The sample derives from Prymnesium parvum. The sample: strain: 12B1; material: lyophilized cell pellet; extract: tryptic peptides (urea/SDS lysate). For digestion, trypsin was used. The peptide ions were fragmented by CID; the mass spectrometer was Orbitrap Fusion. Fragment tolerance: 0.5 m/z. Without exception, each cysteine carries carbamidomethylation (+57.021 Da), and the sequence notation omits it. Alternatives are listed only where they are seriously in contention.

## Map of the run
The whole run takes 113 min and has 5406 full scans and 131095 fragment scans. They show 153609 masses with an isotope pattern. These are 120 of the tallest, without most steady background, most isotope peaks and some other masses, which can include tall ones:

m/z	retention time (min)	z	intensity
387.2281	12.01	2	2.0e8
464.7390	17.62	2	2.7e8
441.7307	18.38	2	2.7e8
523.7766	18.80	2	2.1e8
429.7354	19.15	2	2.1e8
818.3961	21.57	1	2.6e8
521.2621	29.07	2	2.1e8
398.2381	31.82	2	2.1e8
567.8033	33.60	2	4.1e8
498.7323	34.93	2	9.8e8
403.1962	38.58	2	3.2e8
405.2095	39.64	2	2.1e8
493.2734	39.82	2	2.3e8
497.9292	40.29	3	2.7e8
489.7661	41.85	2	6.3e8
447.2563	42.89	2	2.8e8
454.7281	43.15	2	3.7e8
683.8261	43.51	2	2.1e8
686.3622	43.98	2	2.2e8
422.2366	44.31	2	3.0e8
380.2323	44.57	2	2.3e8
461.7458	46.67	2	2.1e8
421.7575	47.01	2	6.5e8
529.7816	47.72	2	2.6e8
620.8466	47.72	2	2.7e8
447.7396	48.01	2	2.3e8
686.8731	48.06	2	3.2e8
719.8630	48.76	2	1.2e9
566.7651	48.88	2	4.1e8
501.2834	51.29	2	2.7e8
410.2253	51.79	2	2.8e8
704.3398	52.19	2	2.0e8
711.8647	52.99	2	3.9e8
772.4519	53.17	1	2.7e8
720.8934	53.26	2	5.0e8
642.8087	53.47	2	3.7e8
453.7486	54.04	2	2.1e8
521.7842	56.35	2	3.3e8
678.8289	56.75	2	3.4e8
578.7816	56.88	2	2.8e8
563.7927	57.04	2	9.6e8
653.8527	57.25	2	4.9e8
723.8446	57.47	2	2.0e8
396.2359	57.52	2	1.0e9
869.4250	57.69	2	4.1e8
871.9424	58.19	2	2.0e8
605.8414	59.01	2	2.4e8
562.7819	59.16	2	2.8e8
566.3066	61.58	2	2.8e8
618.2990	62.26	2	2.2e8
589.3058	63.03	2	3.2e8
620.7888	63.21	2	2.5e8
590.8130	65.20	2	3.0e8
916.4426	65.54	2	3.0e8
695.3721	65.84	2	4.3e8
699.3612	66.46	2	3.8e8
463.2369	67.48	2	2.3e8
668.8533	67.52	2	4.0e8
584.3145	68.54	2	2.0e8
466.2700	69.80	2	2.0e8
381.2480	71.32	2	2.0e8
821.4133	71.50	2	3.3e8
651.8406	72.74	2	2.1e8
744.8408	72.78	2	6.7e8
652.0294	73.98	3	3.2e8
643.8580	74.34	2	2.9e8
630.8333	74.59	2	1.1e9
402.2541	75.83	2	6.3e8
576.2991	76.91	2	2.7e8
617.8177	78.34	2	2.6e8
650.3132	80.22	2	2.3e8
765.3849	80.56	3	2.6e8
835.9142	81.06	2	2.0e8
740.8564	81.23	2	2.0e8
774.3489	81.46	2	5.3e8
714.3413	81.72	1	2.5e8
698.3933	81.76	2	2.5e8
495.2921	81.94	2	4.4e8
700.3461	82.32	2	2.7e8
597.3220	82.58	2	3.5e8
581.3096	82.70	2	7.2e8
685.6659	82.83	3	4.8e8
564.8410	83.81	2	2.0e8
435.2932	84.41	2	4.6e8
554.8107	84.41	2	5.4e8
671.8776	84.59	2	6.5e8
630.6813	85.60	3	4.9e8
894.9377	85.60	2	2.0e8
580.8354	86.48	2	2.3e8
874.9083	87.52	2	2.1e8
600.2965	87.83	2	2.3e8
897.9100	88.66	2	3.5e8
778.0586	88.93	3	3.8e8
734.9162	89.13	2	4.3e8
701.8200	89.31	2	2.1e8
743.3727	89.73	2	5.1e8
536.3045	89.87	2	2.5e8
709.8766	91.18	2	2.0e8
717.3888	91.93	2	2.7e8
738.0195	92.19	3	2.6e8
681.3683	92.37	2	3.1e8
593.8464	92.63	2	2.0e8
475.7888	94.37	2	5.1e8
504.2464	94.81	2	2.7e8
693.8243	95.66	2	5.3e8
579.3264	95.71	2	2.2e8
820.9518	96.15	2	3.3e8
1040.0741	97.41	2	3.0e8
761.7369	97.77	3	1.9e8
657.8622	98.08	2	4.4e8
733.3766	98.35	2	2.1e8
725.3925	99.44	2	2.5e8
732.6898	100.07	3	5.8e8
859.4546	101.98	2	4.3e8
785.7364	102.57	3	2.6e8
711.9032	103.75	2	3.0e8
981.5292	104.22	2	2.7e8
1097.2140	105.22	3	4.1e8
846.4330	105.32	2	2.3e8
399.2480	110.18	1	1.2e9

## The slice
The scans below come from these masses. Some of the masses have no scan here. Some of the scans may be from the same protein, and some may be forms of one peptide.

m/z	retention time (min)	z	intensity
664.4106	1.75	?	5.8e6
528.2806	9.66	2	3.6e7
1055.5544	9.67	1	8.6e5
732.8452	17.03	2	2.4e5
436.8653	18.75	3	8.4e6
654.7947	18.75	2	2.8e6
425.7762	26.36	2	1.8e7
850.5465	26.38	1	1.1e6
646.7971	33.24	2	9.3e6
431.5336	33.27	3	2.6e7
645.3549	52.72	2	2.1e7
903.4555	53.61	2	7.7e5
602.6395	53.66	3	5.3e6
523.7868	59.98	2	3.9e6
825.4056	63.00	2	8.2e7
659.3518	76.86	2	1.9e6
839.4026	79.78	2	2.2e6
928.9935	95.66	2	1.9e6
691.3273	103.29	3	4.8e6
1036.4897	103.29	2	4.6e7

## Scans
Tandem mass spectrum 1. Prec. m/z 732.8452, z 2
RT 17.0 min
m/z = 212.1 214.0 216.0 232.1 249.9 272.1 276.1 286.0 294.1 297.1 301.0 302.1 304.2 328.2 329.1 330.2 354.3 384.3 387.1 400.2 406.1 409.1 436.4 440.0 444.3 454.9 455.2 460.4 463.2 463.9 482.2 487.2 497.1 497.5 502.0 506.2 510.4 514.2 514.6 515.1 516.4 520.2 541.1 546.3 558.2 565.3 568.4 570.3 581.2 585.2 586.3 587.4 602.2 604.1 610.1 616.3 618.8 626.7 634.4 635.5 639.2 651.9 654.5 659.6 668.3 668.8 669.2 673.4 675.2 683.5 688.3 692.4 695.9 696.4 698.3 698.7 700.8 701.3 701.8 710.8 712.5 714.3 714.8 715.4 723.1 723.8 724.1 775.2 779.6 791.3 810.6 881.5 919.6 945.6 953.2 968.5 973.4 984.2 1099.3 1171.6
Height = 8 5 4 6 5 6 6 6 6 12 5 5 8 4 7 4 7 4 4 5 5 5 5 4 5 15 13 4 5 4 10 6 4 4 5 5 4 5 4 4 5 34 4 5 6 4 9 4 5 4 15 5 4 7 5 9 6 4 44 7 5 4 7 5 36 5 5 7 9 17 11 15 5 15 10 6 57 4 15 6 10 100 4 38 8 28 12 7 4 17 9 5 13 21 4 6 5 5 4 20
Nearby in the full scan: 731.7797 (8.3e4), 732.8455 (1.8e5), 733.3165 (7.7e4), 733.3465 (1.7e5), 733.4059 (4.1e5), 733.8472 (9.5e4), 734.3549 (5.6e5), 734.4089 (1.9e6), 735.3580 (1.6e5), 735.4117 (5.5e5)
Putative peptide: RFTDATVQHDM(ox)K
Conf.: very high
Interpreted peaks: 294.1 -> y2+; 409.1 -> y3+; 546.3 -> y4+; 945.6 -> y8+; 304.2 -> b2+; 520.2 -> b4+; 692.4 -> b6+; 791.3 -> b7+; 919.6 -> b8+; 1171.6 -> b10+; 586.3 -> b10++; 723.8 -> precursor-H2O++

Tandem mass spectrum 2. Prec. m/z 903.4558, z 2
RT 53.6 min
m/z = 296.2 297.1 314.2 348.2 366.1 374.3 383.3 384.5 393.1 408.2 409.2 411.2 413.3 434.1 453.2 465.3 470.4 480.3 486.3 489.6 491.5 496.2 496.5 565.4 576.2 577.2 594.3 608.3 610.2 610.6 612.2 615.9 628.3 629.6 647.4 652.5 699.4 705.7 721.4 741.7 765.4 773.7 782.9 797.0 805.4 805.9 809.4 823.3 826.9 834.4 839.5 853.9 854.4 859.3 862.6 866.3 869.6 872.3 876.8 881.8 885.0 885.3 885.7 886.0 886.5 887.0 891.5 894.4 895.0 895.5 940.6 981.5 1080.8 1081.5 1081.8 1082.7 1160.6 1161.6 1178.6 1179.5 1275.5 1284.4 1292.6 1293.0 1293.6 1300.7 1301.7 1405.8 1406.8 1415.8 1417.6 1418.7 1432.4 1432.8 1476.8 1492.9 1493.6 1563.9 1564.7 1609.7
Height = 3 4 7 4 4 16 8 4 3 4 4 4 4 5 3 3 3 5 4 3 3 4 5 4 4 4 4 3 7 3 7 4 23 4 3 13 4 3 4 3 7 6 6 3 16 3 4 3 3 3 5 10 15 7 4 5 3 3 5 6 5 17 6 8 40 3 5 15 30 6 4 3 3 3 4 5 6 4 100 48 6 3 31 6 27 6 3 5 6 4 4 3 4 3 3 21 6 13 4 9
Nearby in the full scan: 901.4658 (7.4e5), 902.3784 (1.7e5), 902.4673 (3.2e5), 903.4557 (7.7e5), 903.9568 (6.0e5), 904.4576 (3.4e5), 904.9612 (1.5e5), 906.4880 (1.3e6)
Putative peptide: NQASLNPTNTIYDAKR
Conf.: very high
Interpreted peaks: 374.3 -> y3+; 652.5 -> y5+; 765.4 -> y6+; 1081.5 -> y9+; 1178.6 -> y10+; 1292.6 -> y11+; 1405.8 -> y12+; 1492.9 -> y13+; 1563.9 -> y14+; 314.2 -> b3+; 628.3 -> b6+; 1432.8 -> b13+; 1160.6 -> y10-H2O+; 296.2 -> b3-H2O+; 297.1 -> b3-NH3+; 383.3 -> b4-H2O+; 809.4 -> b8-NH3+; 1300.7 -> b12-NH3+; 486.3 -> a5+; 894.4 -> precursor-H2O++; 1179.5 -> y10+ isotope; 1301.7 -> b12-NH3+ isotope; 1564.7 -> y14+ isotope

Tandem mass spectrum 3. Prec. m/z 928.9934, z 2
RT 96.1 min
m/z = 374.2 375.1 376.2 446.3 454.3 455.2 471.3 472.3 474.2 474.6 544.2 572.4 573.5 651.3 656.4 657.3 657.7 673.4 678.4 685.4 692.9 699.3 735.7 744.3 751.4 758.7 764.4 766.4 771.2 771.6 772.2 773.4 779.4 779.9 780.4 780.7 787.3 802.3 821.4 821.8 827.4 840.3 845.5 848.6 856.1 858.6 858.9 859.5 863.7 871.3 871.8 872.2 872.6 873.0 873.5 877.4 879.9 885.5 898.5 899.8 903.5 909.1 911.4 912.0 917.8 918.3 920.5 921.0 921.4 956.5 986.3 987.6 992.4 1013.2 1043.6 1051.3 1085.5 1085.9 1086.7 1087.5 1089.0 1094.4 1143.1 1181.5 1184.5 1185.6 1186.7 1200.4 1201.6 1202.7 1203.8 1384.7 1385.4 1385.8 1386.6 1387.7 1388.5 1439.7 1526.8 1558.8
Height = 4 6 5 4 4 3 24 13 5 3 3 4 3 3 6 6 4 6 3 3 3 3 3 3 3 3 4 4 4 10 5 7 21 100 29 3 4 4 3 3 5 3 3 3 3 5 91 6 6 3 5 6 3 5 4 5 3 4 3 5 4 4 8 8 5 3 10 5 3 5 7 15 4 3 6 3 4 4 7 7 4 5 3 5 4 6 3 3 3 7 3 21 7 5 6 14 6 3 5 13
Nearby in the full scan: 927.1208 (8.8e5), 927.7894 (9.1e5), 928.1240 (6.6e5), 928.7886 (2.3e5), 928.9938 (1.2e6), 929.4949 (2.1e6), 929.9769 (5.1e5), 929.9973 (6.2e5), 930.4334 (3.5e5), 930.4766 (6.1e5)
Putative peptide: LWPFEVVSQDGKPNIK
Conf.: very high
Interpreted peaks: 374.2 -> y3+; 471.3 -> y4+; 656.4 -> y6+; 771.6 -> y7+; 779.9 -> y14++; 544.2 -> b4+; 673.4 -> b5+; 1086.7 -> b9+; 1201.6 -> b10+; 454.3 -> y4-NH3+

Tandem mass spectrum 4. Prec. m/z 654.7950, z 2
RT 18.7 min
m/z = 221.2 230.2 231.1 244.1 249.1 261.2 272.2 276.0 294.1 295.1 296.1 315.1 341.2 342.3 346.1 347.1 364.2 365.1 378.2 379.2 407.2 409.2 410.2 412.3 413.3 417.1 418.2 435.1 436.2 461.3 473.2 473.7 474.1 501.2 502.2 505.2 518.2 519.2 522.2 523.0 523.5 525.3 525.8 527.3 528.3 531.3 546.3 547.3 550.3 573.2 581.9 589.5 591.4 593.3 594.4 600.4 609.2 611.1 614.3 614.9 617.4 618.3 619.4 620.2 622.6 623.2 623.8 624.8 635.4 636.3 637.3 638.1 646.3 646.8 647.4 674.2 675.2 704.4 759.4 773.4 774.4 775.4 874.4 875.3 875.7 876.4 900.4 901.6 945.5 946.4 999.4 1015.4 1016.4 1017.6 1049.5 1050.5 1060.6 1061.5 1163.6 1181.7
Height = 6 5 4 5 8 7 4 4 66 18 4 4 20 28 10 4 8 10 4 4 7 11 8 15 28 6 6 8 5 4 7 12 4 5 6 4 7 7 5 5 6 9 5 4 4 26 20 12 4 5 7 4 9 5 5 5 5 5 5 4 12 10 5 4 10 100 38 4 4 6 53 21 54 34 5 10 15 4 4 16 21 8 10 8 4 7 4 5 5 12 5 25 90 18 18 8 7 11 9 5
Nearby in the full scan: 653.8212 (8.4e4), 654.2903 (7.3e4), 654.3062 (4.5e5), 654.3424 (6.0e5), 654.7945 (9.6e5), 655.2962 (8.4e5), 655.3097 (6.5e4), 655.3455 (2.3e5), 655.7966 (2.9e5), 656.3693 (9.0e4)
Against scan 1, the neutral mass is about 156.10 Da lighter. Shared peaks include that scan's y2+, y3+, y4+ and y8+. Shifted by that mass: scan 1's b4+ to 364.2 (b3+ here), b7+ to 635.4 (b6+ here), b10+ to 1015.4 (b9+ here).
Putative peptide: FTDATVQHDM(ox)K
Conf.: very high
Interpreted peaks: 294.1 -> y2+; 409.2 -> y3+; 546.3 -> y4+; 674.2 -> y5+; 773.4 -> y6+; 874.4 -> y7+; 945.5 -> y8+; 1060.6 -> y9+; 249.1 -> b2+; 364.2 -> b3+; 435.1 -> b4+; 635.4 -> b6+; 900.4 -> b8+; 1015.4 -> b9+; 346.1 -> b3-H2O+; 417.1 -> b4-H2O+; 518.2 -> b5-H2O+; 617.4 -> b6-H2O+; 221.2 -> a2+; 407.2 -> a4+; 646.8 -> precursor-NH3++

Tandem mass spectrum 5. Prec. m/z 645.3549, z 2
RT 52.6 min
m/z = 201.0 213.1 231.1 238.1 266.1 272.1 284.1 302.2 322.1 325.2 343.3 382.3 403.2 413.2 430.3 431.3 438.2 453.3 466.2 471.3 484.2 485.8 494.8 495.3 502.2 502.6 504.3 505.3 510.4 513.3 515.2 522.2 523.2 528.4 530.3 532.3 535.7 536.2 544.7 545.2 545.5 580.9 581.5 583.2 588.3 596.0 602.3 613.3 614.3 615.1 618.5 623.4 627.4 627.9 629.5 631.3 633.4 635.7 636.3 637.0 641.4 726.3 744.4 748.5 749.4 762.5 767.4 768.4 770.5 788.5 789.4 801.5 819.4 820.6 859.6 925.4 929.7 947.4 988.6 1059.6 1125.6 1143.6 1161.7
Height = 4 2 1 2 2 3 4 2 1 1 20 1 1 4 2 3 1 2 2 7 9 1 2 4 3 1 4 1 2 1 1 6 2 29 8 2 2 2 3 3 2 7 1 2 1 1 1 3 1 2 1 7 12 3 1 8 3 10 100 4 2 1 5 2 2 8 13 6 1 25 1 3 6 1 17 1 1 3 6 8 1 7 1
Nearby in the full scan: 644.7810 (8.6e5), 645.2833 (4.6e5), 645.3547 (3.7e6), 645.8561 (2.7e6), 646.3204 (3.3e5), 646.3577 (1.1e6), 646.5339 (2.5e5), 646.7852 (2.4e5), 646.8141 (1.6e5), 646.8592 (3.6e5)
Putative peptide: ETAEAFLGKPVK
Conf.: very high
Interpreted peaks: 343.3 -> y3+; 471.3 -> y4+; 528.4 -> y5+; 641.4 -> y6+; 788.5 -> y7+; 859.6 -> y8+; 988.6 -> y9+; 494.8 -> y9++; 1059.6 -> y10+; 530.3 -> y10++; 580.9 -> y11++; 302.2 -> b3+; 431.3 -> b4+; 502.2 -> b5+; 762.5 -> b7+; 819.4 -> b8+; 947.4 -> b9+; 510.4 -> y5-H2O+; 284.1 -> b3-H2O+; 413.2 -> b4-H2O+; 484.2 -> b5-H2O+; 631.3 -> b6-H2O+; 744.4 -> b7-H2O+; 801.5 -> b8-H2O+; 636.3 -> precursor-H2O++; 789.4 -> y7+ isotope; 820.6 -> b8+ isotope

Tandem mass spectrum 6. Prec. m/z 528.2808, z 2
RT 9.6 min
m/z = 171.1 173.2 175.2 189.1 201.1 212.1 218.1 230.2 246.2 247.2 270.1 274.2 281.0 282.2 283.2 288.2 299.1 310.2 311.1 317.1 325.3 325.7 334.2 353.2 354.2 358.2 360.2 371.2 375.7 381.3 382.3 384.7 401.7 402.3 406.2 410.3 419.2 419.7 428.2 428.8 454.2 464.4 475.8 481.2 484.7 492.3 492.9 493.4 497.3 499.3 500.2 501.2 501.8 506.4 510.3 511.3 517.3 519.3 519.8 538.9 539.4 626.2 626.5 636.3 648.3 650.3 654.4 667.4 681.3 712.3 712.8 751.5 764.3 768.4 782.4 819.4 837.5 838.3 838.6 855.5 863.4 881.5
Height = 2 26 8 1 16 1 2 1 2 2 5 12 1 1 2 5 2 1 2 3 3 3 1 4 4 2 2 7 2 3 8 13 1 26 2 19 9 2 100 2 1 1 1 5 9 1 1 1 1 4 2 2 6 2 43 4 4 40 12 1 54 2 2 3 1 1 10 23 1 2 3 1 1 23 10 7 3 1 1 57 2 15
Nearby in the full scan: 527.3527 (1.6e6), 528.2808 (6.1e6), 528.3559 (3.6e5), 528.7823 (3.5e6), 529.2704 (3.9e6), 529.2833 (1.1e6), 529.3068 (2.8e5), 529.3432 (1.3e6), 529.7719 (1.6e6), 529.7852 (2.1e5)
Putative peptide: SLSTQHQVR
Conf.: very high
Interpreted peaks: 175.2 -> y1+; 274.2 -> y2+; 402.3 -> y3+; 539.4 -> y4+; 667.4 -> y5+; 768.4 -> y6+; 384.7 -> y6++; 855.5 -> y7+; 428.2 -> y7++; 484.7 -> y8++; 201.1 -> b2+; 288.2 -> b3+; 517.3 -> b5+; 654.4 -> b6+; 782.4 -> b7+; 881.5 -> b8+; 837.5 -> y7-H2O+; 419.2 -> y7-H2O++; 270.1 -> b3-H2O+; 371.2 -> b4-H2O+; 499.3 -> b5-H2O+; 636.3 -> b6-H2O+; 173.2 -> a2+; 519.3 -> precursor-H2O++; 838.3 -> y7-H2O+ isotope

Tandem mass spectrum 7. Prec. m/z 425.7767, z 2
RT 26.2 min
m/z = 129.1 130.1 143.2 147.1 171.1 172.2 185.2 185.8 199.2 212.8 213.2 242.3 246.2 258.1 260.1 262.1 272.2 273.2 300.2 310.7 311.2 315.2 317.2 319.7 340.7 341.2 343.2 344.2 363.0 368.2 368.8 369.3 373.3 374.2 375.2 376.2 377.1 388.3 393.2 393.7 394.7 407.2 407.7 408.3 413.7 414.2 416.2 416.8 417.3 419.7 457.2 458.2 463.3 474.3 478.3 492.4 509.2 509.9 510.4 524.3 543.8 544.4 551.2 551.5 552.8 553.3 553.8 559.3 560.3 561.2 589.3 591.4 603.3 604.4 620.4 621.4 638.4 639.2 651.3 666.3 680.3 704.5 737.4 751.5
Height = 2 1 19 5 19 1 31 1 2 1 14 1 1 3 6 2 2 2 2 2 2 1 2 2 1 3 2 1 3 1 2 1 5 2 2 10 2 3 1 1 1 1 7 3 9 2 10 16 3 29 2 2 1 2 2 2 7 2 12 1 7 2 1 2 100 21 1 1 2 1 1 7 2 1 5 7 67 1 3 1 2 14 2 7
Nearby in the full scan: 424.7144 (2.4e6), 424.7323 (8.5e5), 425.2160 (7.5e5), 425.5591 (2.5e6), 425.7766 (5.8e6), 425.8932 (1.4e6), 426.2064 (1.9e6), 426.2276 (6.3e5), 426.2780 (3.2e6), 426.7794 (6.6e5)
Putative peptide: VIQHLLK
Conf.: very high
Interpreted peaks: 147.1 -> y1+; 260.1 -> y2+; 373.3 -> y3+; 510.4 -> y4+; 638.4 -> y5+; 319.7 -> y5++; 751.5 -> y6+; 376.2 -> y6++; 213.2 -> b2+; 341.2 -> b3+; 591.4 -> b5+; 704.5 -> b6+; 620.4 -> y5-H2O+; 621.4 -> y5-NH3+; 185.2 -> a2+; 416.8 -> precursor-H2O++; 374.2 -> y3+ isotope

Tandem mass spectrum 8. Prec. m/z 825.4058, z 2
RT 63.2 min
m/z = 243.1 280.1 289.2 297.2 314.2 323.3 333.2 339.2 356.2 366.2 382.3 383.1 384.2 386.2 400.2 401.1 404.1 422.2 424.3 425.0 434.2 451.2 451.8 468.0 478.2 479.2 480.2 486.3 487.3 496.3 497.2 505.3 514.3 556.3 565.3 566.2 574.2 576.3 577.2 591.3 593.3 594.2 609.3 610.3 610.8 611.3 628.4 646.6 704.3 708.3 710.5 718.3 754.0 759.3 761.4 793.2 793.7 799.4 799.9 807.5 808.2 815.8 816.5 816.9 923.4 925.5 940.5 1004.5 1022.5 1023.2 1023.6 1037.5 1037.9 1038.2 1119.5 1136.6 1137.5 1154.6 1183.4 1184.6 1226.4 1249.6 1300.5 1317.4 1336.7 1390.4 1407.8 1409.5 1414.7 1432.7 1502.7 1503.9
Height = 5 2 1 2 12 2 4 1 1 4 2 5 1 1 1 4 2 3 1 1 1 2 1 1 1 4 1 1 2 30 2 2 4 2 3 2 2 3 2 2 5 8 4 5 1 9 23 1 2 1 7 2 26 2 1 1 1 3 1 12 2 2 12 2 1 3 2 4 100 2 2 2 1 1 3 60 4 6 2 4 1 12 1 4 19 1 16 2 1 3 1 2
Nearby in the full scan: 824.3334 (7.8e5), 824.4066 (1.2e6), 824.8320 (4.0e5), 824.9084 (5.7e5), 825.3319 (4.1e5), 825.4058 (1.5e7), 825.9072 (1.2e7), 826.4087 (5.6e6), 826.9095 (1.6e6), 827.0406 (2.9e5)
Against scan 2, the neutral mass is about 156.10 Da lighter. Shared peaks include that scan's b3+, b6+ and b13+. Moved by the same mass: scan 2's y6+ to 609.3 (y5+ here), y9+ to 925.5 (y8+ here), y10+ to 1022.5 (y9+ here), y11+ to 1136.6 (y10+ here), y12+ to 1249.6 (y11+ here).
Putative peptide: NQASLNPTNTIYDAK
Conf.: very high
Interpreted peaks: 333.2 -> y3+; 609.3 -> y5+; 710.5 -> y6+; 925.5 -> y8+; 1022.5 -> y9+; 1136.6 -> y10+; 1249.6 -> y11+; 1336.7 -> y12+; 1407.8 -> y13+; 243.1 -> b2+; 314.2 -> b3+; 401.1 -> b4+; 514.3 -> b5+; 628.4 -> b6+; 940.5 -> b9+; 1154.6 -> b11+; 1432.7 -> b13+; 1503.9 -> b14+; 479.2 -> y4-NH3+; 807.5 -> y7-NH3+; 1004.5 -> y9-H2O+; 1119.5 -> y10-NH3+; 383.1 -> b4-H2O+; 610.3 -> b6-H2O+; 611.3 -> b6-NH3+; 496.3 -> y4+ or b5-H2O+; 816.5 -> precursor-H2O++; 480.2 -> y4-NH3+ isotope

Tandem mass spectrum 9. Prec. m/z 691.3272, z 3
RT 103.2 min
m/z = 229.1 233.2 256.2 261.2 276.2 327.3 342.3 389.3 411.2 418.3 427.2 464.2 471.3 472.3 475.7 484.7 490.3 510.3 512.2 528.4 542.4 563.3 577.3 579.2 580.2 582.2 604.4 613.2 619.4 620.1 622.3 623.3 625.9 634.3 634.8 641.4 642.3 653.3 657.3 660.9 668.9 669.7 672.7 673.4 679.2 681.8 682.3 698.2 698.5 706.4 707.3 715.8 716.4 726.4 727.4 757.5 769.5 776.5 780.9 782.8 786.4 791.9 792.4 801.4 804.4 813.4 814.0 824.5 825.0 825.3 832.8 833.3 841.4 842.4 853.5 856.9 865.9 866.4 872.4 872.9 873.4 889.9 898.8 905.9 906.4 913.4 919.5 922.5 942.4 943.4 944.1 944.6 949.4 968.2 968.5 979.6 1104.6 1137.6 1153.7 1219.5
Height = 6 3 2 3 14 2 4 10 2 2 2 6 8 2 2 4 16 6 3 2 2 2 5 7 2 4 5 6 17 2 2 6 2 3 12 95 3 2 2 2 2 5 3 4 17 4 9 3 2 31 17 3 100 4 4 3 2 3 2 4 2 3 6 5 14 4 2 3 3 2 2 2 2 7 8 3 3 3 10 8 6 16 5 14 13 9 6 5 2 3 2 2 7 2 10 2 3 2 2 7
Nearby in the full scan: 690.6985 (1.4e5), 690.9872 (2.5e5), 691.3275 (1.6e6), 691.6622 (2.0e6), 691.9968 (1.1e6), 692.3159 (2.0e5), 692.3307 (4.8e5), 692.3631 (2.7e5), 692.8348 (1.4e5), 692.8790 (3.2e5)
Putative peptide: VEIEGLYDGQDFSETLTR
Conf.: very high
Interpreted peaks: 276.2 -> y2+; 389.3 -> y3+; 490.3 -> y4+; 619.4 -> y5+; 706.4 -> y6+; 853.5 -> y7+; 968.5 -> y8+; 577.3 -> y10++; 634.8 -> y11++; 716.4 -> y12++; 801.4 -> y14++; 922.5 -> y16++; 229.1 -> b2+; 342.3 -> b3+; 471.3 -> b4+; 528.4 -> b5+; 641.4 -> b6+; 804.4 -> b7+; 919.5 -> b8+; 1104.6 -> b10+; 1219.5 -> b11+; 727.4 -> b13++; 842.4 -> b15++; 949.4 -> b17++; 913.4 -> y16-H2O++; 623.3 -> b6-H2O+; 889.9 -> b16-H2O++; 642.3 -> b6+ isotope; 707.3 -> y6+ isotope

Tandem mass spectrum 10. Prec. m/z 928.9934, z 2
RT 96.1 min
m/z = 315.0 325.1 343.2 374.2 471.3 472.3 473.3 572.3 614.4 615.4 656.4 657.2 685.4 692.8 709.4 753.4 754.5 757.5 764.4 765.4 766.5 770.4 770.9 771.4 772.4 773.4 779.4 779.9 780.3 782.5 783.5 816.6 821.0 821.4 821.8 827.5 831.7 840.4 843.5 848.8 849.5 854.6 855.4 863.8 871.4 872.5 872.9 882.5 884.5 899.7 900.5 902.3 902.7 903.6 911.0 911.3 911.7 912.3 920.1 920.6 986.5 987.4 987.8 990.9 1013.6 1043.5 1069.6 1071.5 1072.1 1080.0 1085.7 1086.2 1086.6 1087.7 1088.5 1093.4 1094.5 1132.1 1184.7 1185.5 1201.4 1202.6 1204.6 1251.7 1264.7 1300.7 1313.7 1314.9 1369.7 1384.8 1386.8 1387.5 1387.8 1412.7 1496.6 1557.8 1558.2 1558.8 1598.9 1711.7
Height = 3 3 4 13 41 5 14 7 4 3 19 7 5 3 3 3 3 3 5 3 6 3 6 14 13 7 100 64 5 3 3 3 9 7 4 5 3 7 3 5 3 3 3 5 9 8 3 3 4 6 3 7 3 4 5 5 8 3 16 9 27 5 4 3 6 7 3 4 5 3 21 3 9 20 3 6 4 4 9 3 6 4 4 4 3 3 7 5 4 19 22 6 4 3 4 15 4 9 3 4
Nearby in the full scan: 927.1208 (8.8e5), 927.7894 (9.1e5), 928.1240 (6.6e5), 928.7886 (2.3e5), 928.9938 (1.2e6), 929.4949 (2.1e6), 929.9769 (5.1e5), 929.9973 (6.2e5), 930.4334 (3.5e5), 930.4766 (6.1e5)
The same precursor as scan 3 and at about the same time. The peaks in common include scan 3's y3+, y4+, y6+, y7+ and y14++.
Putative peptide: LWPFEVVSQDGKPNIK
Conf.: very high
Interpreted peaks: 374.2 -> y3+; 471.3 -> y4+; 656.4 -> y6+; 771.4 -> y7+; 986.5 -> y9+; 1085.7 -> y10+; 1184.7 -> y11+; 1313.7 -> y12+; 1557.8 -> y14+; 779.4 -> y14++; 772.4 -> b6+; 871.4 -> b7+; 1386.8 -> b12+; 882.5 -> y8-NH3+; 1069.6 -> b9-NH3+; 1369.7 -> b12-NH3+; 843.5 -> a7+; 920.1 -> precursor-H2O++; 472.3 -> y4+ isotope; 657.2 -> y6+ isotope; 773.4 -> b6+ isotope; 987.4 -> y9+ isotope; 1185.5 -> y11+ isotope

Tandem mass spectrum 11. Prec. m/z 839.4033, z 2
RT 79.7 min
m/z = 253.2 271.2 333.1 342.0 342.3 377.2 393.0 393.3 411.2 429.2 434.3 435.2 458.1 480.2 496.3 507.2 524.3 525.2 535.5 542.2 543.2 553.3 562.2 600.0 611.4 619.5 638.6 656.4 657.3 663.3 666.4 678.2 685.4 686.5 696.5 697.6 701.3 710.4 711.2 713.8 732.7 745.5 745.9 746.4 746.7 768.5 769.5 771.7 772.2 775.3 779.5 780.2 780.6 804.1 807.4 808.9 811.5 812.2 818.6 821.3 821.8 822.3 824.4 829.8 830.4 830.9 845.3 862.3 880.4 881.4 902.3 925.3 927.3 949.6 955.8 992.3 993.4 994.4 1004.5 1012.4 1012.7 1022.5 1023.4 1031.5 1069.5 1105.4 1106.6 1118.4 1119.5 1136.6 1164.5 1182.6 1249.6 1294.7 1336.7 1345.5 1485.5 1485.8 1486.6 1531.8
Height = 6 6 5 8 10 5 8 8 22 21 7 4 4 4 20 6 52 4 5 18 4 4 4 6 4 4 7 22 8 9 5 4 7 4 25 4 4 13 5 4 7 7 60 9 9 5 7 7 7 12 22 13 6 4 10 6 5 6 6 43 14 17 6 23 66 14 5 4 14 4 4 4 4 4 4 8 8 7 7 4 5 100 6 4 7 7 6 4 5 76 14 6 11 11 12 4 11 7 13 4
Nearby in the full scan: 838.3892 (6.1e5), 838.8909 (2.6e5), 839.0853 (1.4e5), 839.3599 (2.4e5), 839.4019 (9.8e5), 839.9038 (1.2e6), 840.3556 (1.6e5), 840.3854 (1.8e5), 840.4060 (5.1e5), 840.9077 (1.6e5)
Compared with scan 8, this peptide measures about 27.99 Da heavier. The peaks in common include that scan's y3+, y6+, y9+, y10+, y11+ and y12+. Shifted by that mass: scan 8's b2+ to 271.2, b3+ to 342.3, b4+ to 429.2, b5+ to 542.2, b6+ to 656.4.
Putative peptide: (fo)-NQASLNPTNTIYDAK
Conf.: high
Interpreted peaks: 333.1 -> y3+; 496.3 -> y4+; 710.4 -> y6+; 824.4 -> y7+; 1022.5 -> y9+; 1136.6 -> y10+; 1249.6 -> y11+; 1336.7 -> y12+; 768.5 -> y14++; 271.2 -> b2+; 342.3 -> b3+; 429.2 -> b4+; 542.2 -> b5+; 656.4 -> b6+; 1069.5 -> b10+; 1182.6 -> b11+; 1531.8 -> b14+; 807.4 -> y7-NH3+; 1004.5 -> y9-H2O+; 1119.5 -> y10-NH3+; 253.2 -> b2-H2O+; 411.2 -> b4-H2O+; 524.3 -> b5-H2O+; 1164.5 -> b11-H2O+; 830.4 -> precursor-H2O++; 543.2 -> b5+ isotope; 657.3 -> b6+ isotope; 1023.4 -> y9+ isotope

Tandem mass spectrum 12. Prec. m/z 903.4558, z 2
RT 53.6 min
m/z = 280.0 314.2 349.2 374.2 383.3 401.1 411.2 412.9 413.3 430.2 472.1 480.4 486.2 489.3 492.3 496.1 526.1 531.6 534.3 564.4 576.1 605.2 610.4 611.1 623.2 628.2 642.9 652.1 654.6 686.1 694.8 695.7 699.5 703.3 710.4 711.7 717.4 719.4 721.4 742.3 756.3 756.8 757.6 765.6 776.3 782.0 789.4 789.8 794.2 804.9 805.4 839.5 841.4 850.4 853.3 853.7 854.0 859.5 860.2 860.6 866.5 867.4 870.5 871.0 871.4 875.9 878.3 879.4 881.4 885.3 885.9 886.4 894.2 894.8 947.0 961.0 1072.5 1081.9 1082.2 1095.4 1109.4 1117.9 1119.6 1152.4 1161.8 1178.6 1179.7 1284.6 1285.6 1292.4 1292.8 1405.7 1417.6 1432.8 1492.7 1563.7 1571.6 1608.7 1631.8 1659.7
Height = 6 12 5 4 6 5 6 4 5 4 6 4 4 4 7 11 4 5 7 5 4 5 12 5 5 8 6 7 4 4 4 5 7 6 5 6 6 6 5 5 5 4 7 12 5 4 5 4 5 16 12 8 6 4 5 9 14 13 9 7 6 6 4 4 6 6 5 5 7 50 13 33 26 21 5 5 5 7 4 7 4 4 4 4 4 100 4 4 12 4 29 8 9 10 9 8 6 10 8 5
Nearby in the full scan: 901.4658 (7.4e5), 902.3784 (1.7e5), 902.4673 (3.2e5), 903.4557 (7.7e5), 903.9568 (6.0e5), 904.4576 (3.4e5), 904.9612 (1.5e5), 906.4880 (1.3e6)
Same precursor as scan 2 and at about the same time. Shared peaks include that scan's b13+, y3+, y6+, y10+, y11+, y12+, y13+ and y14+.
Putative peptide: NQASLNPTNTIYDAKR
Conf.: very high
Interpreted peaks: 374.2 -> y3+; 489.3 -> y4+; 765.6 -> y6+; 866.5 -> y7+; 1178.6 -> y10+; 1292.8 -> y11+; 1405.7 -> y12+; 1492.7 -> y13+; 1563.7 -> y14+; 314.2 -> b3+; 401.1 -> b4+; 628.2 -> b6+; 1432.8 -> b13+; 1631.8 -> b15+; 383.3 -> b4-H2O+; 496.1 -> b5-H2O+; 610.4 -> b6-H2O+; 486.2 -> a5+; 894.2 -> precursor-H2O++; 1179.7 -> y10+ isotope

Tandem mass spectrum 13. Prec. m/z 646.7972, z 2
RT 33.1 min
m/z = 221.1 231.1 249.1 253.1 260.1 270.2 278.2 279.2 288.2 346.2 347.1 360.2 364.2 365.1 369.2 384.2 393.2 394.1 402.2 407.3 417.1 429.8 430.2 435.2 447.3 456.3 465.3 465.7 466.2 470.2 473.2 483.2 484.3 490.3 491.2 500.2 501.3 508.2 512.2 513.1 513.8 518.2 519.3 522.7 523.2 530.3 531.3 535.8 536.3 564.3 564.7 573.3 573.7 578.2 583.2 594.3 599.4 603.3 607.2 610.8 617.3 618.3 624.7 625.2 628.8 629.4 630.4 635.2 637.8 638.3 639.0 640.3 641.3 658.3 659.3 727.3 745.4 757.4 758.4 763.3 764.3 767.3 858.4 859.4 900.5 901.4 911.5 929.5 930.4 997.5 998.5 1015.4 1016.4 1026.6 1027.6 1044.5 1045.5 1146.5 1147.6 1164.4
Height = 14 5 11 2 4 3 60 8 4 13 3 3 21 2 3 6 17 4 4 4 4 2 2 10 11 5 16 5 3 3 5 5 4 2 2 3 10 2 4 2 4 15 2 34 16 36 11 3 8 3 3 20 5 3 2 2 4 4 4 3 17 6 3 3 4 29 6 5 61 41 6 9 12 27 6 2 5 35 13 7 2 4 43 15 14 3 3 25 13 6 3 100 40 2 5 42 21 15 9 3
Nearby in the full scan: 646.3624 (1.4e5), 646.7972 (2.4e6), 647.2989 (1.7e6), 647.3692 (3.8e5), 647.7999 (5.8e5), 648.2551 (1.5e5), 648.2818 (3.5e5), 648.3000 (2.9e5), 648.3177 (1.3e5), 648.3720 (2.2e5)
Compared with scan 4, this peptide measures about 16.00 Da lighter. Recurring here: scan 4's b2+, b3+, b4+, b8+ and b9+. Moved by the same mass: scan 4's y2+ to 278.2, y3+ to 393.2, y4+ to 530.3, y5+ to 658.3, y6+ to 757.4.
Putative peptide: FTDATVQHDMK
Conf.: very high
Interpreted peaks: 278.2 -> y2+; 393.2 -> y3+; 530.3 -> y4+; 658.3 -> y5+; 757.4 -> y6+; 858.4 -> y7+; 929.5 -> y8+; 465.3 -> y8++; 1044.5 -> y9+; 522.7 -> y9++; 573.3 -> y10++; 249.1 -> b2+; 364.2 -> b3+; 435.2 -> b4+; 536.3 -> b5+; 763.3 -> b7+; 900.5 -> b8+; 1015.4 -> b9+; 1146.5 -> b10+; 512.2 -> y4-H2O+; 640.3 -> y5-H2O+; 641.3 -> y5-NH3+; 911.5 -> y8-H2O+; 231.1 -> b2-H2O+; 346.2 -> b3-H2O+; 417.1 -> b4-H2O+; 518.2 -> b5-H2O+; 617.3 -> b6-H2O+; 745.4 -> b7-H2O+; 997.5 -> b9-H2O+; 221.1 -> a2+; 637.8 -> precursor-H2O++; 365.1 -> b3+ isotope; 394.1 -> y3+ isotope; 519.3 -> b5-H2O+ isotope; 531.3 -> y4+ isotope; 618.3 -> b6-H2O+ isotope; 659.3 -> y5+ isotope; 758.4 -> y6+ isotope; 764.3 -> b7+ isotope; 859.4 -> y7+ isotope; 901.4 -> b8+ isotope; 930.4 -> y8+ isotope; 1016.4 -> b9+ isotope; 1045.5 -> y9+ isotope; 1147.6 -> b10+ isotope

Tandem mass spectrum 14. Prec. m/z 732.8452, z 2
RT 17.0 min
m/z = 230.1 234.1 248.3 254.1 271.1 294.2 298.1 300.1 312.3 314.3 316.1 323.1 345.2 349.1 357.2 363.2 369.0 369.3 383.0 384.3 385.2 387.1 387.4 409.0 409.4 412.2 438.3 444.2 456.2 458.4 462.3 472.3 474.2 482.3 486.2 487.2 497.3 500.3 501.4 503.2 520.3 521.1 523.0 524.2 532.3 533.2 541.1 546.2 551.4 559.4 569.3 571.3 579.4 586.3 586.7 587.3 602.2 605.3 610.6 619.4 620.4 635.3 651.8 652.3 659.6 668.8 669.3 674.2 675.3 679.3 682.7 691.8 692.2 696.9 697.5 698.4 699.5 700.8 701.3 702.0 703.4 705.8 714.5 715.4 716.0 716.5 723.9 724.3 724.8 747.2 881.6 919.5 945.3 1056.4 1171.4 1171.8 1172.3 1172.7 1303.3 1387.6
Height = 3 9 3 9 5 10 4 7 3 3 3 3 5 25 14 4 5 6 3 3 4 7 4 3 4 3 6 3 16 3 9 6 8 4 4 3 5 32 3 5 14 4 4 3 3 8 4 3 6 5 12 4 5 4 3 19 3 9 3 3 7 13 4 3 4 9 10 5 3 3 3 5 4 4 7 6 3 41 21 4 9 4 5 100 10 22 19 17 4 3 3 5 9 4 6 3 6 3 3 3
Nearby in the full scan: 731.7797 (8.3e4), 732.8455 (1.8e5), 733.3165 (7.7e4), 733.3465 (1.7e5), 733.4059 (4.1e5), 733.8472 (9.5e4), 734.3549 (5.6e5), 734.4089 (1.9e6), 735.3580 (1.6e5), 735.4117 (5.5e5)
Same precursor as scan 1 and at about the same time. Shared peaks include that scan's b4+, b6+, b8+, b10+, y2+, y3+, y4+ and y8+.
Putative peptide: RFTDATVQHDM(ox)K
Conf.: high
Interpreted peaks: 294.2 -> y2+; 409.4 -> y3+; 546.2 -> y4+; 945.3 -> y8+; 520.3 -> b4+; 692.2 -> b6+; 919.5 -> b8+; 1056.4 -> b9+; 1171.4 -> b10+; 503.2 -> b4-NH3+; 723.9 -> precursor-H2O++; 521.1 -> b4+ isotope

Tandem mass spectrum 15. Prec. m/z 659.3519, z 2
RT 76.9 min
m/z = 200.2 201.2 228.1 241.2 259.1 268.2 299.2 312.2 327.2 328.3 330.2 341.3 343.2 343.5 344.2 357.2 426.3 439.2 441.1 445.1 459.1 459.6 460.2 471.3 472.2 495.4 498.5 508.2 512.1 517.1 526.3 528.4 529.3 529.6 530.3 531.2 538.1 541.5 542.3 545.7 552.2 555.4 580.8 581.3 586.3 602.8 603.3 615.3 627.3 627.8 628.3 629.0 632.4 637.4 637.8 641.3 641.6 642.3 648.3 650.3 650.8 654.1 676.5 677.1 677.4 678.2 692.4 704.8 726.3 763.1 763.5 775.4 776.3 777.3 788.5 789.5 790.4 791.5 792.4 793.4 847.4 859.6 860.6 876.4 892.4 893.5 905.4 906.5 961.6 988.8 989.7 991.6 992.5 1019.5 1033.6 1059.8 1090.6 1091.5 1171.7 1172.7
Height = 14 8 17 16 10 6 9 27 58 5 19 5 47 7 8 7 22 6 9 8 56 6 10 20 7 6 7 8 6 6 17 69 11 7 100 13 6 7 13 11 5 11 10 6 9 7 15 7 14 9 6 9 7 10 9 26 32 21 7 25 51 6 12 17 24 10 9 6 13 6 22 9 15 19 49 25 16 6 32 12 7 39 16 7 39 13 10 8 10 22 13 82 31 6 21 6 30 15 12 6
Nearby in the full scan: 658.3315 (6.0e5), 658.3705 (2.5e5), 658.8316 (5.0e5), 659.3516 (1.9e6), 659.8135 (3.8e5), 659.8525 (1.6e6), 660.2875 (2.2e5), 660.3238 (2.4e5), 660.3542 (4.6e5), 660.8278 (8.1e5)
Against scan 5, this peptide measures about 27.99 Da heavier. Recurring here: that scan's y4+, y5+, y6+, y7+, y8+, y9+, y10+ and y11++. Shifted by that mass: that scan's b3+ to 330.2, b4+ to 459.1, b5+ to 530.3, b8+ to 847.4.
Putative peptide: (fo)-ETAEAFLGKPVK
Conf.: high
Interpreted peaks: 343.2 -> y3+; 471.3 -> y4+; 528.4 -> y5+; 641.6 -> y6+; 788.5 -> y7+; 859.6 -> y8+; 988.8 -> y9+; 1059.8 -> y10+; 580.8 -> y11++; 259.1 -> b2+; 330.2 -> b3+; 459.1 -> b4+; 530.3 -> b5+; 677.4 -> b6+; 847.4 -> b8+; 1171.7 -> b11+; 228.1 -> y2-H2O+; 241.2 -> b2-H2O+; 312.2 -> b3-H2O+; 441.1 -> b4-H2O+; 512.1 -> b5-H2O+; 650.8 -> precursor-H2O++; 472.2 -> y4+ isotope; 529.3 -> y5+ isotope; 531.2 -> b5+ isotope; 789.5 -> y7+ isotope; 860.6 -> y8+ isotope; 989.7 -> y9+ isotope; 1172.7 -> b11+ isotope

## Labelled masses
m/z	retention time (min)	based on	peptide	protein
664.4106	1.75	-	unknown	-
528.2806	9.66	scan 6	SLSTQHQVR	Uncharacterized protein (A0AB34IES0)
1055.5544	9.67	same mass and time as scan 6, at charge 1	SLSTQHQVR	Uncharacterized protein (A0AB34IES0)
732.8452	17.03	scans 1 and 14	RFTDATVQHDM(ox)K	Uncharacterized protein (A0AB34IES0)
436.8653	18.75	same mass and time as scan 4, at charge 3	FTDATVQHDM(ox)K	Uncharacterized protein (A0AB34IES0)
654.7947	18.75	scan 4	FTDATVQHDM(ox)K	Uncharacterized protein (A0AB34IES0)
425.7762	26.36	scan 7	VIQHLLK	Uncharacterized protein (A0AB34IES0)
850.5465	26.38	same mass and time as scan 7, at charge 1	VIQHLLK	Uncharacterized protein (A0AB34IES0)
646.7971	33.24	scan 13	FTDATVQHDMK	Uncharacterized protein (A0AB34IES0)
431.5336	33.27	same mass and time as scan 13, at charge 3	FTDATVQHDMK	Uncharacterized protein (A0AB34IES0)
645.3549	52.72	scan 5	ETAEAFLGKPVK	Uncharacterized protein (A0AB34IES0)
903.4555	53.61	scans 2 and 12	NQASLNPTNTIYDAKR	Uncharacterized protein (A0AB34IES0)
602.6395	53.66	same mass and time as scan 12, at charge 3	NQASLNPTNTIYDAKR	Uncharacterized protein (A0AB34IES0)
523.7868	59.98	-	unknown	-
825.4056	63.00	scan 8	NQASLNPTNTIYDAK	Uncharacterized protein (A0AB34IES0)
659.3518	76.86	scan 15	(fo)-ETAEAFLGKPVK	Uncharacterized protein (A0AB34IES0)
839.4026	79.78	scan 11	(fo)-NQASLNPTNTIYDAK	Uncharacterized protein (A0AB34IES0)
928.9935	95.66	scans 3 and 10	LWPFEVVSQDGKPNIK	Uncharacterized protein (A0AB34IES0)
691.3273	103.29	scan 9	VEIEGLYDGQDFSETLTR	Uncharacterized protein (A0AB34IES0)
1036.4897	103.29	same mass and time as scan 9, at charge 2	VEIEGLYDGQDFSETLTR	Uncharacterized protein (A0AB34IES0)

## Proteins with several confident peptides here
- Scans 1, 2, 3, 4, 5, 6, 7, 8, 9, 10, 11, 12, 13, 14 and 15: 9 peptides of Uncharacterized protein (AB1Y20_014575, A0AB34IES0). These scans cover residues 77-92, 97-124, 149-160, 256-262 and 292-318 of its 656 residues.